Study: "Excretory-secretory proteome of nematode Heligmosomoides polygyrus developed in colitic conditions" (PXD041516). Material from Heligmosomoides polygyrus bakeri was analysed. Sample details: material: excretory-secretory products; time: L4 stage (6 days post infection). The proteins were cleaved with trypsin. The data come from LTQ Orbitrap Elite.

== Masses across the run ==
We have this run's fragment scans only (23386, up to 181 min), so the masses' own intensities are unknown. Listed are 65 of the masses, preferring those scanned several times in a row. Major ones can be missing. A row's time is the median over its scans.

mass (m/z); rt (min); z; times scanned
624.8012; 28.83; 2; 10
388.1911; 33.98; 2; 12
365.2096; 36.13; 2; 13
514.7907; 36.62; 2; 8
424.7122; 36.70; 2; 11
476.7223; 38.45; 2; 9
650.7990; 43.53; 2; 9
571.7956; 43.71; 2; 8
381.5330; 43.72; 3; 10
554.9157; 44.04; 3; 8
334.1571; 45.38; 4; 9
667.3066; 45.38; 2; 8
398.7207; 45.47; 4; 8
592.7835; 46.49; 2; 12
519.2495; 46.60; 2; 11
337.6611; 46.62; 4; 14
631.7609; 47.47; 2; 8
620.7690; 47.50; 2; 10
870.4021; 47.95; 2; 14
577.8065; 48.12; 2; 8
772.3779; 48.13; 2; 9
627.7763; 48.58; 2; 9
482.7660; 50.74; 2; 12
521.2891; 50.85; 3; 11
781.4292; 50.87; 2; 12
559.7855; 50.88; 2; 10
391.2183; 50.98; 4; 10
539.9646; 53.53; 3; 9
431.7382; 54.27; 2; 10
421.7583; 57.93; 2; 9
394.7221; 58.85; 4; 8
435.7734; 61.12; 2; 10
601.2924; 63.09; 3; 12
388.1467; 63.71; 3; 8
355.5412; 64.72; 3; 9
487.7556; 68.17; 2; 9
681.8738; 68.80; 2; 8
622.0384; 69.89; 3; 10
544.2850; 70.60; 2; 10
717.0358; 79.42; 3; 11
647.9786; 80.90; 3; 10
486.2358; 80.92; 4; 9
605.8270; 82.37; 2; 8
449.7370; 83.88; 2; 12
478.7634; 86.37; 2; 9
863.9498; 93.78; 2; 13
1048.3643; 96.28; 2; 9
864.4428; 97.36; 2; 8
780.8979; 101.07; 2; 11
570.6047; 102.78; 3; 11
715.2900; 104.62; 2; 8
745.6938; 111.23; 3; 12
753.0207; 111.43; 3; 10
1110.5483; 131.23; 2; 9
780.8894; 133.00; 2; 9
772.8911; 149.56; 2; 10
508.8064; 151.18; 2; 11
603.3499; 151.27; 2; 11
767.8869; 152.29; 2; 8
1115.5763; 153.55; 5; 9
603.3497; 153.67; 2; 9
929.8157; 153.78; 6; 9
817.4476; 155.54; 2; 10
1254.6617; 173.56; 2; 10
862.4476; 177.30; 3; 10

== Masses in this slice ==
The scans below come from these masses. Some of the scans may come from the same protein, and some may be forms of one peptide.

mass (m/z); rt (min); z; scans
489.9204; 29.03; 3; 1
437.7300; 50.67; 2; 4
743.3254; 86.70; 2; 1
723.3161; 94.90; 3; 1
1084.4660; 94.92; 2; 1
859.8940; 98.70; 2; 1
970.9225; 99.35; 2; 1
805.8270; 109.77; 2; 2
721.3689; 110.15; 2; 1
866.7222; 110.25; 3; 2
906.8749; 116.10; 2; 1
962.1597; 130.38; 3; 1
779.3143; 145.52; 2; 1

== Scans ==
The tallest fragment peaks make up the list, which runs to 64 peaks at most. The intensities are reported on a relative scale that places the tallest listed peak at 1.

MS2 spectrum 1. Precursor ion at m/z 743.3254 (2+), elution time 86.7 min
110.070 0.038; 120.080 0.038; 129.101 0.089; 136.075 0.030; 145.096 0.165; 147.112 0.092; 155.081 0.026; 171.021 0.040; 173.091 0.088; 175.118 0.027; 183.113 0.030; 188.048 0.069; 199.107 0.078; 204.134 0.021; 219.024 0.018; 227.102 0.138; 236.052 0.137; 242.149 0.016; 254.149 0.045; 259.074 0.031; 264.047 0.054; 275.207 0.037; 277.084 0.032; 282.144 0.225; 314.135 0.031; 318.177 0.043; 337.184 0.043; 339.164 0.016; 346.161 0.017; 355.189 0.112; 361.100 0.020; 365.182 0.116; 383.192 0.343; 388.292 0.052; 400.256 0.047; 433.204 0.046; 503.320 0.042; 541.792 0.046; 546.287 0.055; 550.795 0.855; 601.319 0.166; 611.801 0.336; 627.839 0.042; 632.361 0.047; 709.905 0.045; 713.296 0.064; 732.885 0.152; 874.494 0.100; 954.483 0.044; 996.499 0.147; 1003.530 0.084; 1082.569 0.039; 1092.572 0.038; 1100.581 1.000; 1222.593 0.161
Ion assignments:
  611.801 y11^2+
  1222.593 y11
  996.499 y9
  236.052 a2
  147.112 y1
  129.101 y1-H2O
  546.287 y5
  264.047 b2
  433.204 y4
  318.177 y3
  136.075 Imm-Y
  361.100 b3
Top candidate: NC(+45.99)PESYSILDGNK (confidence 0.90)
From: Sushi domain-containing protein (A0A183GVF6)

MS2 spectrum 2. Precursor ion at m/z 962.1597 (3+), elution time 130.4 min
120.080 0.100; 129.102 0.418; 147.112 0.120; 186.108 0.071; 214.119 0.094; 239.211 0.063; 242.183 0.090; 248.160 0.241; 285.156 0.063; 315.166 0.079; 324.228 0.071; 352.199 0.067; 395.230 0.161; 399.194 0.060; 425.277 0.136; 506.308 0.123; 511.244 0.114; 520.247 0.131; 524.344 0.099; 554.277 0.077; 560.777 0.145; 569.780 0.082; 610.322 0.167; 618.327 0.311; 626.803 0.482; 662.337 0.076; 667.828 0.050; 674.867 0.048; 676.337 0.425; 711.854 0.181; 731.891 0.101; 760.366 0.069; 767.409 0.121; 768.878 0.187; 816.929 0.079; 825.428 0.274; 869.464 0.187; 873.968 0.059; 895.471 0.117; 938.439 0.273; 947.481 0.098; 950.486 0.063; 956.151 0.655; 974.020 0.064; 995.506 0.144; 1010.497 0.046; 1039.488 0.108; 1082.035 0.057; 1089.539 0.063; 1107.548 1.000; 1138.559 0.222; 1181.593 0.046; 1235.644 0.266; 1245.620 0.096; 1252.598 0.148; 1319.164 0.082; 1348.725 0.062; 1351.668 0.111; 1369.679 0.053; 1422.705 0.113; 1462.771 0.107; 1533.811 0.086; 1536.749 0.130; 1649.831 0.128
Ion assignments:
  1107.548 y9
  956.151 p-H2O^3+
  626.803 b10^2+
  676.337 b11^2+
  129.102 y1-H2O
  618.327 y10^2+
  938.439 b7
  1235.644 y10
  248.160 y2
  1138.559 b9
  869.464 y22^3+
  768.878 b13^2+
  711.854 b12^2+
  610.322 y5
  395.230 y3
  1252.598 b10
  560.777 b9-H2O^2+
  995.506 b17^2+
  520.247 b8^2+
  1536.749 b13
  1649.831 b14
  767.409 y13^2+
  147.112 y1
  895.471 y7
  511.244 b8-H2O^2+
  1422.705 b12
  1351.668 b11
  1039.488 b8
  1462.771 y12
  731.891 y12^2+
  120.080 Imm-F
  1245.620 b21^2+
  214.119 int VN
  1533.811 y13
  569.780 b9^2+
  1319.164 b22^2+
  315.166 int TVN
  554.277 y9^2+
  760.366 b13-NH3^2+
  974.020 y17^2+
  1089.539 y9-H2O
  285.156 int NVA
  1348.725 y11
  873.968 y15^2+
  1369.679 b23^2+
  667.828 b11-NH3^2+
  674.867 y11^2+
  1010.497 y8
  1181.593 b20^2+
Top candidate: YDRDQFITVNVANIKPDWVSQFTK (confidence 0.99)
From: Zinc metalloproteinase (HPBE_LOCUS23140, A0A183GKC3)

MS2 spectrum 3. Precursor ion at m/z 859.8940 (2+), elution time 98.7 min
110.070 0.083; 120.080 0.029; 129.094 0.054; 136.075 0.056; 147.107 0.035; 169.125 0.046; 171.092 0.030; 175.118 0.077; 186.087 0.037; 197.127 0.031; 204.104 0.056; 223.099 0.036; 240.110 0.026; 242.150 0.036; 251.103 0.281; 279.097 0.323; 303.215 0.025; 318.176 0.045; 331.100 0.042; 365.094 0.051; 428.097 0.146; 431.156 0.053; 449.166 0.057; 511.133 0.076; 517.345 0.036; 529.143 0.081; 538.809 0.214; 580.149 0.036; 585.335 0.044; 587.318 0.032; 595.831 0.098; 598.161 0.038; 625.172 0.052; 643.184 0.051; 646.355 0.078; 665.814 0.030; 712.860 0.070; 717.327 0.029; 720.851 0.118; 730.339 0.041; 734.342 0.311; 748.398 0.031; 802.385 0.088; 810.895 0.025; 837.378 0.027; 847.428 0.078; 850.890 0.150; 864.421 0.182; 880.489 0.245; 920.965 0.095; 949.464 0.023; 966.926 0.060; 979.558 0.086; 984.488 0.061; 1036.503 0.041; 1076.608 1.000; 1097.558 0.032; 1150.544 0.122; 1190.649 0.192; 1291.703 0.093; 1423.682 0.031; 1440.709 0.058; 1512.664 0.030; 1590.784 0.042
Ion assignments:
  1076.608 y9
  279.097 b2
  251.103 a2
  880.489 y7
  538.809 y9^2+
  1190.649 y10
  850.890 p-H2O^2+
  428.097 b3
  720.851 y12^2+
  595.831 y10^2+
  1291.703 y11
  802.385 y13^2+
  979.558 y8
  529.143 b4
  646.355 y11^2+
  175.118 y1
  511.133 b4-H2O
  1440.709 y12
  136.075 Imm-Y
  625.172 b5-H2O
  365.094 int C(+45.99)TN
  643.184 b5
  517.345 y4
  587.318 y10-NH3^2+
  1423.682 y12-NH3
  197.127 int PV
  120.080 Imm-F
  303.215 y2
Top candidate: DYC(+45.99)TNPVFSETLKR (confidence 0.99)
From: Zinc metalloproteinase (HPBE_LOCUS23140, A0A183GKC3)

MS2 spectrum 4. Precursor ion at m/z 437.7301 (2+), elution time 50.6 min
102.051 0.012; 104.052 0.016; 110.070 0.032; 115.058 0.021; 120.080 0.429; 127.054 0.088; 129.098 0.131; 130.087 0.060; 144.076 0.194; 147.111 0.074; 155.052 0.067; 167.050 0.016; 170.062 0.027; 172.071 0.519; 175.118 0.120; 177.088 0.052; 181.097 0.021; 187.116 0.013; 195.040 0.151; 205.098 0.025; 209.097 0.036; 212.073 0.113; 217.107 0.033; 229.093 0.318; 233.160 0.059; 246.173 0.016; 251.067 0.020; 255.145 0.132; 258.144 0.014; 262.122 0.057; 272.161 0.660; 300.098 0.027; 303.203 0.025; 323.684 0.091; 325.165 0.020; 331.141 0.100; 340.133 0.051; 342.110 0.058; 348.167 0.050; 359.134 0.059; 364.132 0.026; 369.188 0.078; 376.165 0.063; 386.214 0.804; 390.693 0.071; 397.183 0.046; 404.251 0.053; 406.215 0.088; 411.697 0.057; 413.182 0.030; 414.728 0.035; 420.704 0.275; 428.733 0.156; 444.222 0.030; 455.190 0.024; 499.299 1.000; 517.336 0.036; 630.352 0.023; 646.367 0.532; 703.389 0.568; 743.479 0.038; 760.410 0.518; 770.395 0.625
Ion assignments:
  499.299 y4
  386.214 y3
  703.389 y6
  646.367 y5
  172.071 b2
  760.410 y7
  120.080 Imm-F
  229.093 b3
  144.076 a2
  255.145 y2-NH3
  175.118 y1
  323.684 y5^2+
  369.188 y3-NH3
  376.165 b4
  359.134 b4-NH3
  348.167 a4
  205.098 int GF
Top candidate: NGGFLNPR (confidence 0.99)
From: Zinc metalloproteinase (HPBE_LOCUS23140, A0A183GKC3)

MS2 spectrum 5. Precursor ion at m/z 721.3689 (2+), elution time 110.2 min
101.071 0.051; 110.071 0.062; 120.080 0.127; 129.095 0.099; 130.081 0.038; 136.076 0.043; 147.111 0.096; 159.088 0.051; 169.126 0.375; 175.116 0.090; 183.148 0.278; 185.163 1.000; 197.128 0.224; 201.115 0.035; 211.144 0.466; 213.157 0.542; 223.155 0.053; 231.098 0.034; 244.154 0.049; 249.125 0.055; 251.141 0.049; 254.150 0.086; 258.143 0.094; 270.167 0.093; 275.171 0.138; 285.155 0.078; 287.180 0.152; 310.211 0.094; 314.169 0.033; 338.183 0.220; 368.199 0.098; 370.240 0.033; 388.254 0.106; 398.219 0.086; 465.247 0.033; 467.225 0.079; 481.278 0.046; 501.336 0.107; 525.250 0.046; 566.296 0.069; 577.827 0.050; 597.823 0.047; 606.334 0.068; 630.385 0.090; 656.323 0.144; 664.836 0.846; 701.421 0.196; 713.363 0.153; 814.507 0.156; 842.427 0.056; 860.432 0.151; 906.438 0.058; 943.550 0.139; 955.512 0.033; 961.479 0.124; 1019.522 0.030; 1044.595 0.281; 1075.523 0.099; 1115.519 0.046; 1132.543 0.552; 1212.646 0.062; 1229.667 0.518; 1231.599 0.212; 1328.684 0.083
Ion assignments:
  664.836 y11^2+
  1132.543 y9
  211.144 b2
  183.148 a2
  197.128 int PV
  338.183 y2
  1231.599 y10
  713.363 y5
  860.432 y6
  656.323 y11-NH3^2+
  120.080 Imm-F
  961.479 y7
  1075.523 y8
  310.211 b3
  175.116 y1
  254.150 int PVG
  467.225 y3
  566.296 y4
  842.427 y6-H2O
  249.125 int TF
  1115.519 y9-NH3
  481.278 b5
  136.076 Imm-Y
Top candidate: LPVGNTFFVEYR (confidence 0.90)
From: Neuroglian (A0A8L8KN69)

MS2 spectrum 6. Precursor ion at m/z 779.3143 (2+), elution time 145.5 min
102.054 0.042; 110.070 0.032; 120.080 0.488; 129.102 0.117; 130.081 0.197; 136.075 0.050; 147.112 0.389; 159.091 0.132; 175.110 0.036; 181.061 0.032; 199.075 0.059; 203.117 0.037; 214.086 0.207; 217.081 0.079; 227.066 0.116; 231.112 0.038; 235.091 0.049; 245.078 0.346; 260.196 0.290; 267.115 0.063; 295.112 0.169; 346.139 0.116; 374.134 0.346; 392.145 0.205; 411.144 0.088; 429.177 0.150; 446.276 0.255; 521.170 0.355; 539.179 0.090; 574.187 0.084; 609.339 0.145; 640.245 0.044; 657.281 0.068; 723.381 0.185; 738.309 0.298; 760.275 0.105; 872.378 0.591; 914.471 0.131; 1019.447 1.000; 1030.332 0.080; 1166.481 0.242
Ion assignments:
  1019.447 y7
  872.378 y6
  120.080 Imm-F
  147.112 y1
  521.170 b4-H2O
  245.078 b2
  374.134 b3-H2O
  260.196 y2
  446.276 y3
  1166.481 y8
  392.145 b3
  723.381 y5
  295.112 int FM(+15.99)
  609.339 y4
  159.091 Imm-W
  129.102 y1-H2O
  227.066 b2-H2O
  539.179 b4
  217.081 a2
  657.281 y9^2+
  267.115 int FM(+15.99)-CO
  136.075 Imm-Y
  102.054 a1
Top candidate: EDFM(+15.99)FC(+45.99)NYWIK (confidence 0.99)
From: Zinc metalloproteinase (HPBE_LOCUS23140, A0A183GKC3)

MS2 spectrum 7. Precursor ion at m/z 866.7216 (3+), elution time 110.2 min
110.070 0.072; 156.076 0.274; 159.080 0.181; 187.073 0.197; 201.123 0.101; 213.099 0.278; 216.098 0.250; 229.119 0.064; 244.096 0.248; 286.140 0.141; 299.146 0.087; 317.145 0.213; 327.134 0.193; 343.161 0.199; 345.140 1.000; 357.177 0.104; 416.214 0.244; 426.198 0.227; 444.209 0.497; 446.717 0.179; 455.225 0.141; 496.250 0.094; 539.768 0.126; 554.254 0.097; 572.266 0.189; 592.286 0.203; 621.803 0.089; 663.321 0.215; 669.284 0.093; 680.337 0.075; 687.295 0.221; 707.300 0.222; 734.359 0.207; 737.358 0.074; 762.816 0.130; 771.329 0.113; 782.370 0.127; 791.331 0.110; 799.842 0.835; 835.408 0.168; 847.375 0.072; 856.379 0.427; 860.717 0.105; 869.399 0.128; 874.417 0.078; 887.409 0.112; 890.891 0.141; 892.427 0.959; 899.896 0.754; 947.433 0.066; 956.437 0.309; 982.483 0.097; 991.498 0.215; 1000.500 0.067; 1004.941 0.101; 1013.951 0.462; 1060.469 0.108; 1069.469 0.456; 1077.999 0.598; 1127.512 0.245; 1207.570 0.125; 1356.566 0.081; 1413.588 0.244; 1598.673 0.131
Ion assignments:
  345.140 b4
  892.427 y9
  799.842 y16^2+
  899.896 y18^2+
  444.209 b5
  1013.951 y20^2+
  1069.469 y21-NH3^2+
  856.379 y17^2+
  956.437 y19^2+
  213.099 y2
  156.076 y1
  216.098 b3
  1127.512 y22^2+
  416.214 a5
  1413.588 y14
  426.198 b5-H2O
  707.300 y14^2+
  687.295 b7
  663.321 y6
  991.498 y10
  317.145 a4
  734.359 y7
  592.286 y5
  343.161 int VQD
  187.073 int GE
  327.134 b4-H2O
  572.266 b6
  446.717 y9^2+
  835.408 y8
  890.891 y18-H2O^2+
  286.140 int GEV
  455.225 y4
  1598.673 y16
  762.816 y15-NH3^2+
  869.399 b9-H2O
  782.370 b8-H2O
  539.768 y11^2+
  1207.570 y12
  771.329 y15^2+
  887.409 b9
  791.331 y16-NH3^2+
  860.717 p-H2O^3+
  357.177 int EVQ
  201.123 int LS
  1004.941 y20-H2O^2+
  982.483 b10-H2O
  554.254 b6-H2O
  496.250 y10^2+
  669.284 b7-H2O
  1356.566 y13
  874.417 y9-H2O
  110.070 Imm-H
  847.375 y17-H2O^2+
  1000.500 b10
  947.433 y19-H2O^2+
  229.119 int EV
Top candidate: TGGEVQDLSLGQGC(+45.99)ESVGTAAHELGH (confidence 0.99)
From: a variant or close relative of Zinc metalloproteinase (HPBE_LOCUS23140, A0A183GKC3)

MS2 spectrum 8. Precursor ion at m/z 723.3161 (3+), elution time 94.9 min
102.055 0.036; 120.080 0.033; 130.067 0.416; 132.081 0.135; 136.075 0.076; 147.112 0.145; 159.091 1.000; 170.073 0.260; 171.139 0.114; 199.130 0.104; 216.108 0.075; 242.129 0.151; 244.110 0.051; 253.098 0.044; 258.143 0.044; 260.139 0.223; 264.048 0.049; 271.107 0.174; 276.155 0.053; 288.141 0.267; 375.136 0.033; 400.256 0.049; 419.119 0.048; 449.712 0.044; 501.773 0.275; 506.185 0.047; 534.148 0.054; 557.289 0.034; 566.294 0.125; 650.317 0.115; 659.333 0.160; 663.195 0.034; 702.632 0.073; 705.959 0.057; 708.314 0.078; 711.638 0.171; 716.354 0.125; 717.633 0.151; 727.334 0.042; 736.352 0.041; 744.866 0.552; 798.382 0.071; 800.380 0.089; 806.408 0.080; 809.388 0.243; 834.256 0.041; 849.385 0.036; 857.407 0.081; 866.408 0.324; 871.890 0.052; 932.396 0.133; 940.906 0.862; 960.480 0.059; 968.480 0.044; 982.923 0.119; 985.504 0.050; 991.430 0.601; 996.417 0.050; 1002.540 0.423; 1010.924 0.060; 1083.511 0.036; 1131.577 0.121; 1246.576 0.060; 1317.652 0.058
Ion assignments:
  159.091 Imm-W
  940.906 y15^2+
  991.430 y16^2+
  744.866 y12^2+
  1002.540 y8
  130.067 y2-NH3^2+
  866.408 y14^2+
  501.773 y8^2+
  809.388 y13^2+
  260.139 a2
  659.333 y10^2+
  717.633 p-NH3^3+
  147.112 y1
  932.396 y15-NH3^2+
  716.354 y11^2+
  566.294 y9^2+
  1131.577 y9
  982.923 y16-NH3^2+
  650.317 y5
  800.380 y13-H2O^2+
  857.407 y14-H2O^2+
  806.408 y6
  136.075 Imm-Y
  1317.652 y10
  534.148 b4-NH3
  276.155 y2
  985.504 y8-NH3
  264.048 int C(+45.99)N
  419.119 b3-H2O
  258.143 y2-H2O
  736.352 y12-NH3^2+
  834.256 b7-NH3
  102.055 Imm-E
  557.289 y9-H2O^2+
  663.195 b5-NH3
Top candidate: WTC(+45.99)NEGNWEPVRPNYEK (confidence 0.99)
From: Sushi domain-containing protein (A0A183GVF6)

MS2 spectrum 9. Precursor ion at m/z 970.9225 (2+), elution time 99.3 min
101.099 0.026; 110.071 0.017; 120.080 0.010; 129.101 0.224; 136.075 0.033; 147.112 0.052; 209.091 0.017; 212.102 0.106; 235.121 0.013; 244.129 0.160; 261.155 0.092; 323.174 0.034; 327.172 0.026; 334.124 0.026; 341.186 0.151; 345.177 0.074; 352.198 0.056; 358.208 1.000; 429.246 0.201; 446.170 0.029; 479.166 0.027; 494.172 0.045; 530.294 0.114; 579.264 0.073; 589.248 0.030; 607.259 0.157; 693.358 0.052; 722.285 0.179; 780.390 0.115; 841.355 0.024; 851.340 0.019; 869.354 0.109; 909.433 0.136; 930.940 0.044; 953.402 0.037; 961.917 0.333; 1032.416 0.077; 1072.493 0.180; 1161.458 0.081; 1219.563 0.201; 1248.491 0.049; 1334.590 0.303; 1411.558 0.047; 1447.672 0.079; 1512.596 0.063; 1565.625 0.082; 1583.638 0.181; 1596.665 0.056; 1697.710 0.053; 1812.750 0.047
Ion assignments:
  358.208 y3
  961.917 p-H2O^2+
  1334.590 y11
  129.101 y1-H2O
  1219.563 y10
  429.246 y4
  1583.638 b13
  1072.493 y9
  722.285 b6
  244.129 b2
  607.259 b5
  909.433 y8
  780.390 y7
  530.294 y5
  869.354 b7
  212.102 int PN
  261.155 y2
  1565.625 b13-H2O
  1161.458 b9
  1447.672 y12
  1032.416 b8
  345.177 b3
  579.264 a5
  1512.596 b12
  1596.665 y13
  1697.710 y14
  147.112 y1
  693.358 y6
  1248.491 b10
  1411.558 b11
  1812.750 y15
  494.172 b4
  136.075 Imm-Y
  589.248 b5-H2O
  479.166 int DTC(+45.99)I
  841.355 a7
  851.340 b7-H2O
  120.080 Imm-F
Top candidate: KDTC(+45.99)IDFYESYTAPNK (confidence 0.99)
From: Zinc metalloproteinase (HPBE_LOCUS23140, A0A183GKC3)

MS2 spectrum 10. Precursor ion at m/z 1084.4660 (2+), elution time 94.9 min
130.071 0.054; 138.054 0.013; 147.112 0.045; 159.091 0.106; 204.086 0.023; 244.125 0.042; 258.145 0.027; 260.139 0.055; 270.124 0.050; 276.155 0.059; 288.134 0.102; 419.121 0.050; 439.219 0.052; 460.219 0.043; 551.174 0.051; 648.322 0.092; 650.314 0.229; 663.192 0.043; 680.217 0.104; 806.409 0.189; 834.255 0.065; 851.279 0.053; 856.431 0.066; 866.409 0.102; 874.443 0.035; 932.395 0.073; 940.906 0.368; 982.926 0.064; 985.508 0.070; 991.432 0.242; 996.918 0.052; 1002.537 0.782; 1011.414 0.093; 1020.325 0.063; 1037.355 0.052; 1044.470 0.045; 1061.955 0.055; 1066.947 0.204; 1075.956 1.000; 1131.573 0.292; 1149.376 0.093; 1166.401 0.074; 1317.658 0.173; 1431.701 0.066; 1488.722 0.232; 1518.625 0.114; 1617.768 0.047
Same neutral mass as scan 8, at another charge and at about the same time. Shared peaks include scan 8's y5, y6, y8, y9, y10, y14^2+, y15^2+ and y16^2+.
Ion assignments:
  1075.956 p-NH3^2+
  1002.537 y8
  940.906 y15^2+
  1131.573 y9
  991.432 y16^2+
  1488.722 y12
  650.314 y5
  806.409 y6
  1317.658 y10
  1518.625 b12
  159.091 Imm-W
  680.217 b5
  288.134 b2
  866.409 y14^2+
  1011.414 b16^2+
  1149.376 b9-NH3
  1166.401 b9
  932.395 y15-NH3^2+
  985.508 y8-NH3
  1431.701 y11
  834.255 b7-NH3
  1020.325 b8-NH3
  276.155 y2
  260.139 a2
  851.279 b7
  1037.355 b8
  439.219 y3
  551.174 b4
  270.124 b2-H2O
  419.121 b3-H2O
  1617.768 y13
  147.112 y1
  663.192 b5-NH3
  258.145 y2-H2O
Top candidate: WTC(+45.99)NEGNWEPVRPNYEK (confidence 0.99)
From: Sushi domain-containing protein (A0A183GVF6)

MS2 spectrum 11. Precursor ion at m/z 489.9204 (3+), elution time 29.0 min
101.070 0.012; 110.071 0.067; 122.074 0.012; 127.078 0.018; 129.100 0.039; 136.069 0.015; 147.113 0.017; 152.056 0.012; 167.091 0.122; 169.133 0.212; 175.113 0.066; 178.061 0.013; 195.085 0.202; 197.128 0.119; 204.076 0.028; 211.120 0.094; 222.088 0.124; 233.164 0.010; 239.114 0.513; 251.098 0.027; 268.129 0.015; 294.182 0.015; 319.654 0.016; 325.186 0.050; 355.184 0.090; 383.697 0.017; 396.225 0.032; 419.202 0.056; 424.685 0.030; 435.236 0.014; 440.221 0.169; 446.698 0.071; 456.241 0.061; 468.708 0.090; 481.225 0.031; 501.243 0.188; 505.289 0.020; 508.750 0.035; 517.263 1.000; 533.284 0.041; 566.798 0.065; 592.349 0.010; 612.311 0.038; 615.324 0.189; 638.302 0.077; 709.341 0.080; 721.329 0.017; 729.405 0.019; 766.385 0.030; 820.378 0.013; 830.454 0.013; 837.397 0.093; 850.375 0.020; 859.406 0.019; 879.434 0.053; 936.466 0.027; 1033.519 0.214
Ion assignments:
  517.263 y9^2+
  239.114 b2
  1033.519 y9
  169.133 int PV-CO
  615.324 y11^2+
  501.243 y4
  197.128 int PV
  211.120 a2
  837.397 y7
  709.341 y6
  638.302 y5
  110.071 Imm-H
  566.798 y10^2+
  456.241 y12^3+
  419.202 y7^2+
  325.186 int PVQ
  533.284 int PVQAH
  508.750 y9-NH3^2+
  396.225 int PVQA
  936.466 y8
  319.654 y5^2+
  294.182 int PVP
  435.236 b4
  820.378 y7-NH3
  830.454 b8
  101.070 Imm-Q
  592.349 int PVPVQA
Top candidate: THPVPVQAHPNDR (confidence 0.99)
From: Neuroglian (A0A8L8KN69)

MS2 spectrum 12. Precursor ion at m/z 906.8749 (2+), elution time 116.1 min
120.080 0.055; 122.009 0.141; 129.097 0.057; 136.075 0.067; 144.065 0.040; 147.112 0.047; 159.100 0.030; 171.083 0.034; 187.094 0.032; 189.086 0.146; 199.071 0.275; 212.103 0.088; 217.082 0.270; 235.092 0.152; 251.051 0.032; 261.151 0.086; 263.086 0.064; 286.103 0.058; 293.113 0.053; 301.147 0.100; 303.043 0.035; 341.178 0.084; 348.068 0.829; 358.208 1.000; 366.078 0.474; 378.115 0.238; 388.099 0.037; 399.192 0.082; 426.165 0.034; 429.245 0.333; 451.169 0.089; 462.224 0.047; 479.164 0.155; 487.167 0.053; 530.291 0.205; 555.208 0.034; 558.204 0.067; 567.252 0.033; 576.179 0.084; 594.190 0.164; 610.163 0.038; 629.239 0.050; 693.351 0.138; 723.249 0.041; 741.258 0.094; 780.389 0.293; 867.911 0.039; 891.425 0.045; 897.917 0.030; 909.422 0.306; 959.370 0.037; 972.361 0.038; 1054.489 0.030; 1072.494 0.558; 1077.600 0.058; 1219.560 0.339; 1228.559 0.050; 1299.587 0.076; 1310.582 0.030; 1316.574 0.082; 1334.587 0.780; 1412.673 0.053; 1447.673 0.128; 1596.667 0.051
Against scan 9, this peptide measures about 128.10 Da lighter. The peaks in common include that scan's y6, y7, y8, y9, y10, y11, y12 and y13. Moved by the same mass: that scan's b3 to 217.082 (b2 here), b4 to 366.078 (b3 here), b5 to 479.164 (b4 here), b6 to 594.190 (b5 here), b7 to 741.258 (b6 here).
Ion assignments:
  358.208 y3
  348.068 b3-H2O
  1334.587 y11
  1072.494 y9
  366.078 b3
  1219.560 y10
  429.245 y4
  909.422 y8
  780.389 y7
  199.071 b2-H2O
  217.082 b2
  378.115 int C(+45.99)ID
  530.291 y5
  594.190 b5
  479.164 b4
  235.092 int C(+45.99)I-CO
  189.086 a2
  693.351 y6
  1447.673 y12
  741.258 b6
  451.169 a4
  212.103 int PN
  576.179 b5-H2O
  341.178 y3-NH3
  1316.574 y11-H2O
  136.075 Imm-Y
  263.086 int C(+45.99)I
  120.080 Imm-F
  293.113 int YE
  1596.667 y13
  147.112 y1
  891.425 y8-H2O
  723.249 b6-H2O
  555.208 int DFYE
  426.165 int DFY
  251.051 int TC(+45.99)
  1054.489 y9-H2O
Top candidate: DTC(+45.99)IDFYESYTAPNK (confidence 0.99)
From: Zinc metalloproteinase (HPBE_LOCUS23140, A0A183GKC3)

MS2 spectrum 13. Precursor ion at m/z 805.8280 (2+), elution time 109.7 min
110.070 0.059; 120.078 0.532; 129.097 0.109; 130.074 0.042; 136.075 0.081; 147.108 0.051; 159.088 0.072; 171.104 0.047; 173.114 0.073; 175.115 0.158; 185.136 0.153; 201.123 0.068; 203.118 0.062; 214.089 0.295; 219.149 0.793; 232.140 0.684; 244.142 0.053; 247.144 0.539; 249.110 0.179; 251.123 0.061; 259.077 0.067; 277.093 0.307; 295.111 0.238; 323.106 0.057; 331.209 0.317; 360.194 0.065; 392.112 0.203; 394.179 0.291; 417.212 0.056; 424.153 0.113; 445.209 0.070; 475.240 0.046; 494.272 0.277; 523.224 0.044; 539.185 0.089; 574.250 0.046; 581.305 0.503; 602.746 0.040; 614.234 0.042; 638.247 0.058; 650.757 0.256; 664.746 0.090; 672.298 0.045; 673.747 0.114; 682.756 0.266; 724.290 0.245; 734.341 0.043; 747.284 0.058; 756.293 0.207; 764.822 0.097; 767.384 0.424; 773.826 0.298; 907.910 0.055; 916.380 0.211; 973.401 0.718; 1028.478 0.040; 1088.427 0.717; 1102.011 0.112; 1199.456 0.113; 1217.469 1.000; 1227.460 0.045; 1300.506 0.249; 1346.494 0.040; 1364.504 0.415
Ion assignments:
  1217.469 y10
  219.149 a2
  973.401 y8
  1088.427 y9
  232.140 y2
  247.144 b2
  581.305 y5
  767.384 y6
  1364.504 y11
  331.209 y3
  773.826 p-CH4SO^2+
  394.179 b3
  494.272 y4
  682.756 y11^2+
  650.757 y11-CH4SO^2+
  1300.506 y11-CH4SO
  724.290 y12-CH4SO^2+
  295.111 int FM(+15.99)
  916.380 y7
  756.293 y12^2+
  392.112 int M(+15.99)ED
  673.747 y11-H2O^2+
  1199.456 y10-H2O
  424.153 int FM(+15.99)E
  136.075 Imm-Y
  638.247 b5
  747.284 y12-H2O^2+
  574.250 b5-CH4SO
  523.224 b4
  1346.494 y11-H2O
Top candidate: VFM(+15.99)EDGC(+45.99)WSYVGR (confidence 0.99)
From: Zinc metalloproteinase (HPBE_LOCUS23140, A0A183GKC3)

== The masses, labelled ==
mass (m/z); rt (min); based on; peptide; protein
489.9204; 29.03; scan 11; THPVPVQAHPNDR; Neuroglian (A0A8L8KN69)
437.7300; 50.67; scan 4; NGGFLNPR; Zinc metalloproteinase (A0A183GKC3)
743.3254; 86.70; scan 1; NC(+45.99)PESYSILDGNK; Sushi domain-containing protein (A0A183GVF6)
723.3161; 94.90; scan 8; WTC(+45.99)NEGNWEPVRPNYEK; Sushi domain-containing protein (A0A183GVF6)
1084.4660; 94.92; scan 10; WTC(+45.99)NEGNWEPVRPNYEK; Sushi domain-containing protein (A0A183GVF6)
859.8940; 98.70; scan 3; DYC(+45.99)TNPVFSETLKR; Zinc metalloproteinase (A0A183GKC3)
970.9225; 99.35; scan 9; KDTC(+45.99)IDFYESYTAPNK; Zinc metalloproteinase (A0A183GKC3)
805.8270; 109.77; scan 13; VFM(+15.99)EDGC(+45.99)WSYVGR; Zinc metalloproteinase (A0A183GKC3)
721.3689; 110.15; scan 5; LPVGNTFFVEYR; Neuroglian (A0A8L8KN69)
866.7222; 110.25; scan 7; TGGEVQDLSLGQGC(+45.99)ESVGTAAHELGH; a variant or close relative of Zinc metalloproteinase (A0A183GKC3)
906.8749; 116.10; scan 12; DTC(+45.99)IDFYESYTAPNK; Zinc metalloproteinase (A0A183GKC3)
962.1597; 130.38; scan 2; YDRDQFITVNVANIKPDWVSQFTK; Zinc metalloproteinase (A0A183GKC3)
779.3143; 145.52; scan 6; EDFM(+15.99)FC(+45.99)NYWIK; Zinc metalloproteinase (A0A183GKC3)

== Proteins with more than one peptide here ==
- Scans 1, 8 and 10: 2 peptides of Sushi domain-containing protein (A0A183GVF6). These scans cover residues 32-44 and 128-144 of its 146 residues.
- Scans 2, 3, 4, 6, 7, 9, 12 and 13: 8 peptides of Zinc metalloproteinase (HPBE_LOCUS23140, A0A183GKC3) or of its close relatives.
- Scans 5 and 11: 2 peptides of Neuroglian (A0A8L8KN69). These scans cover residues 79-91 and 570-581 of its 759 residues.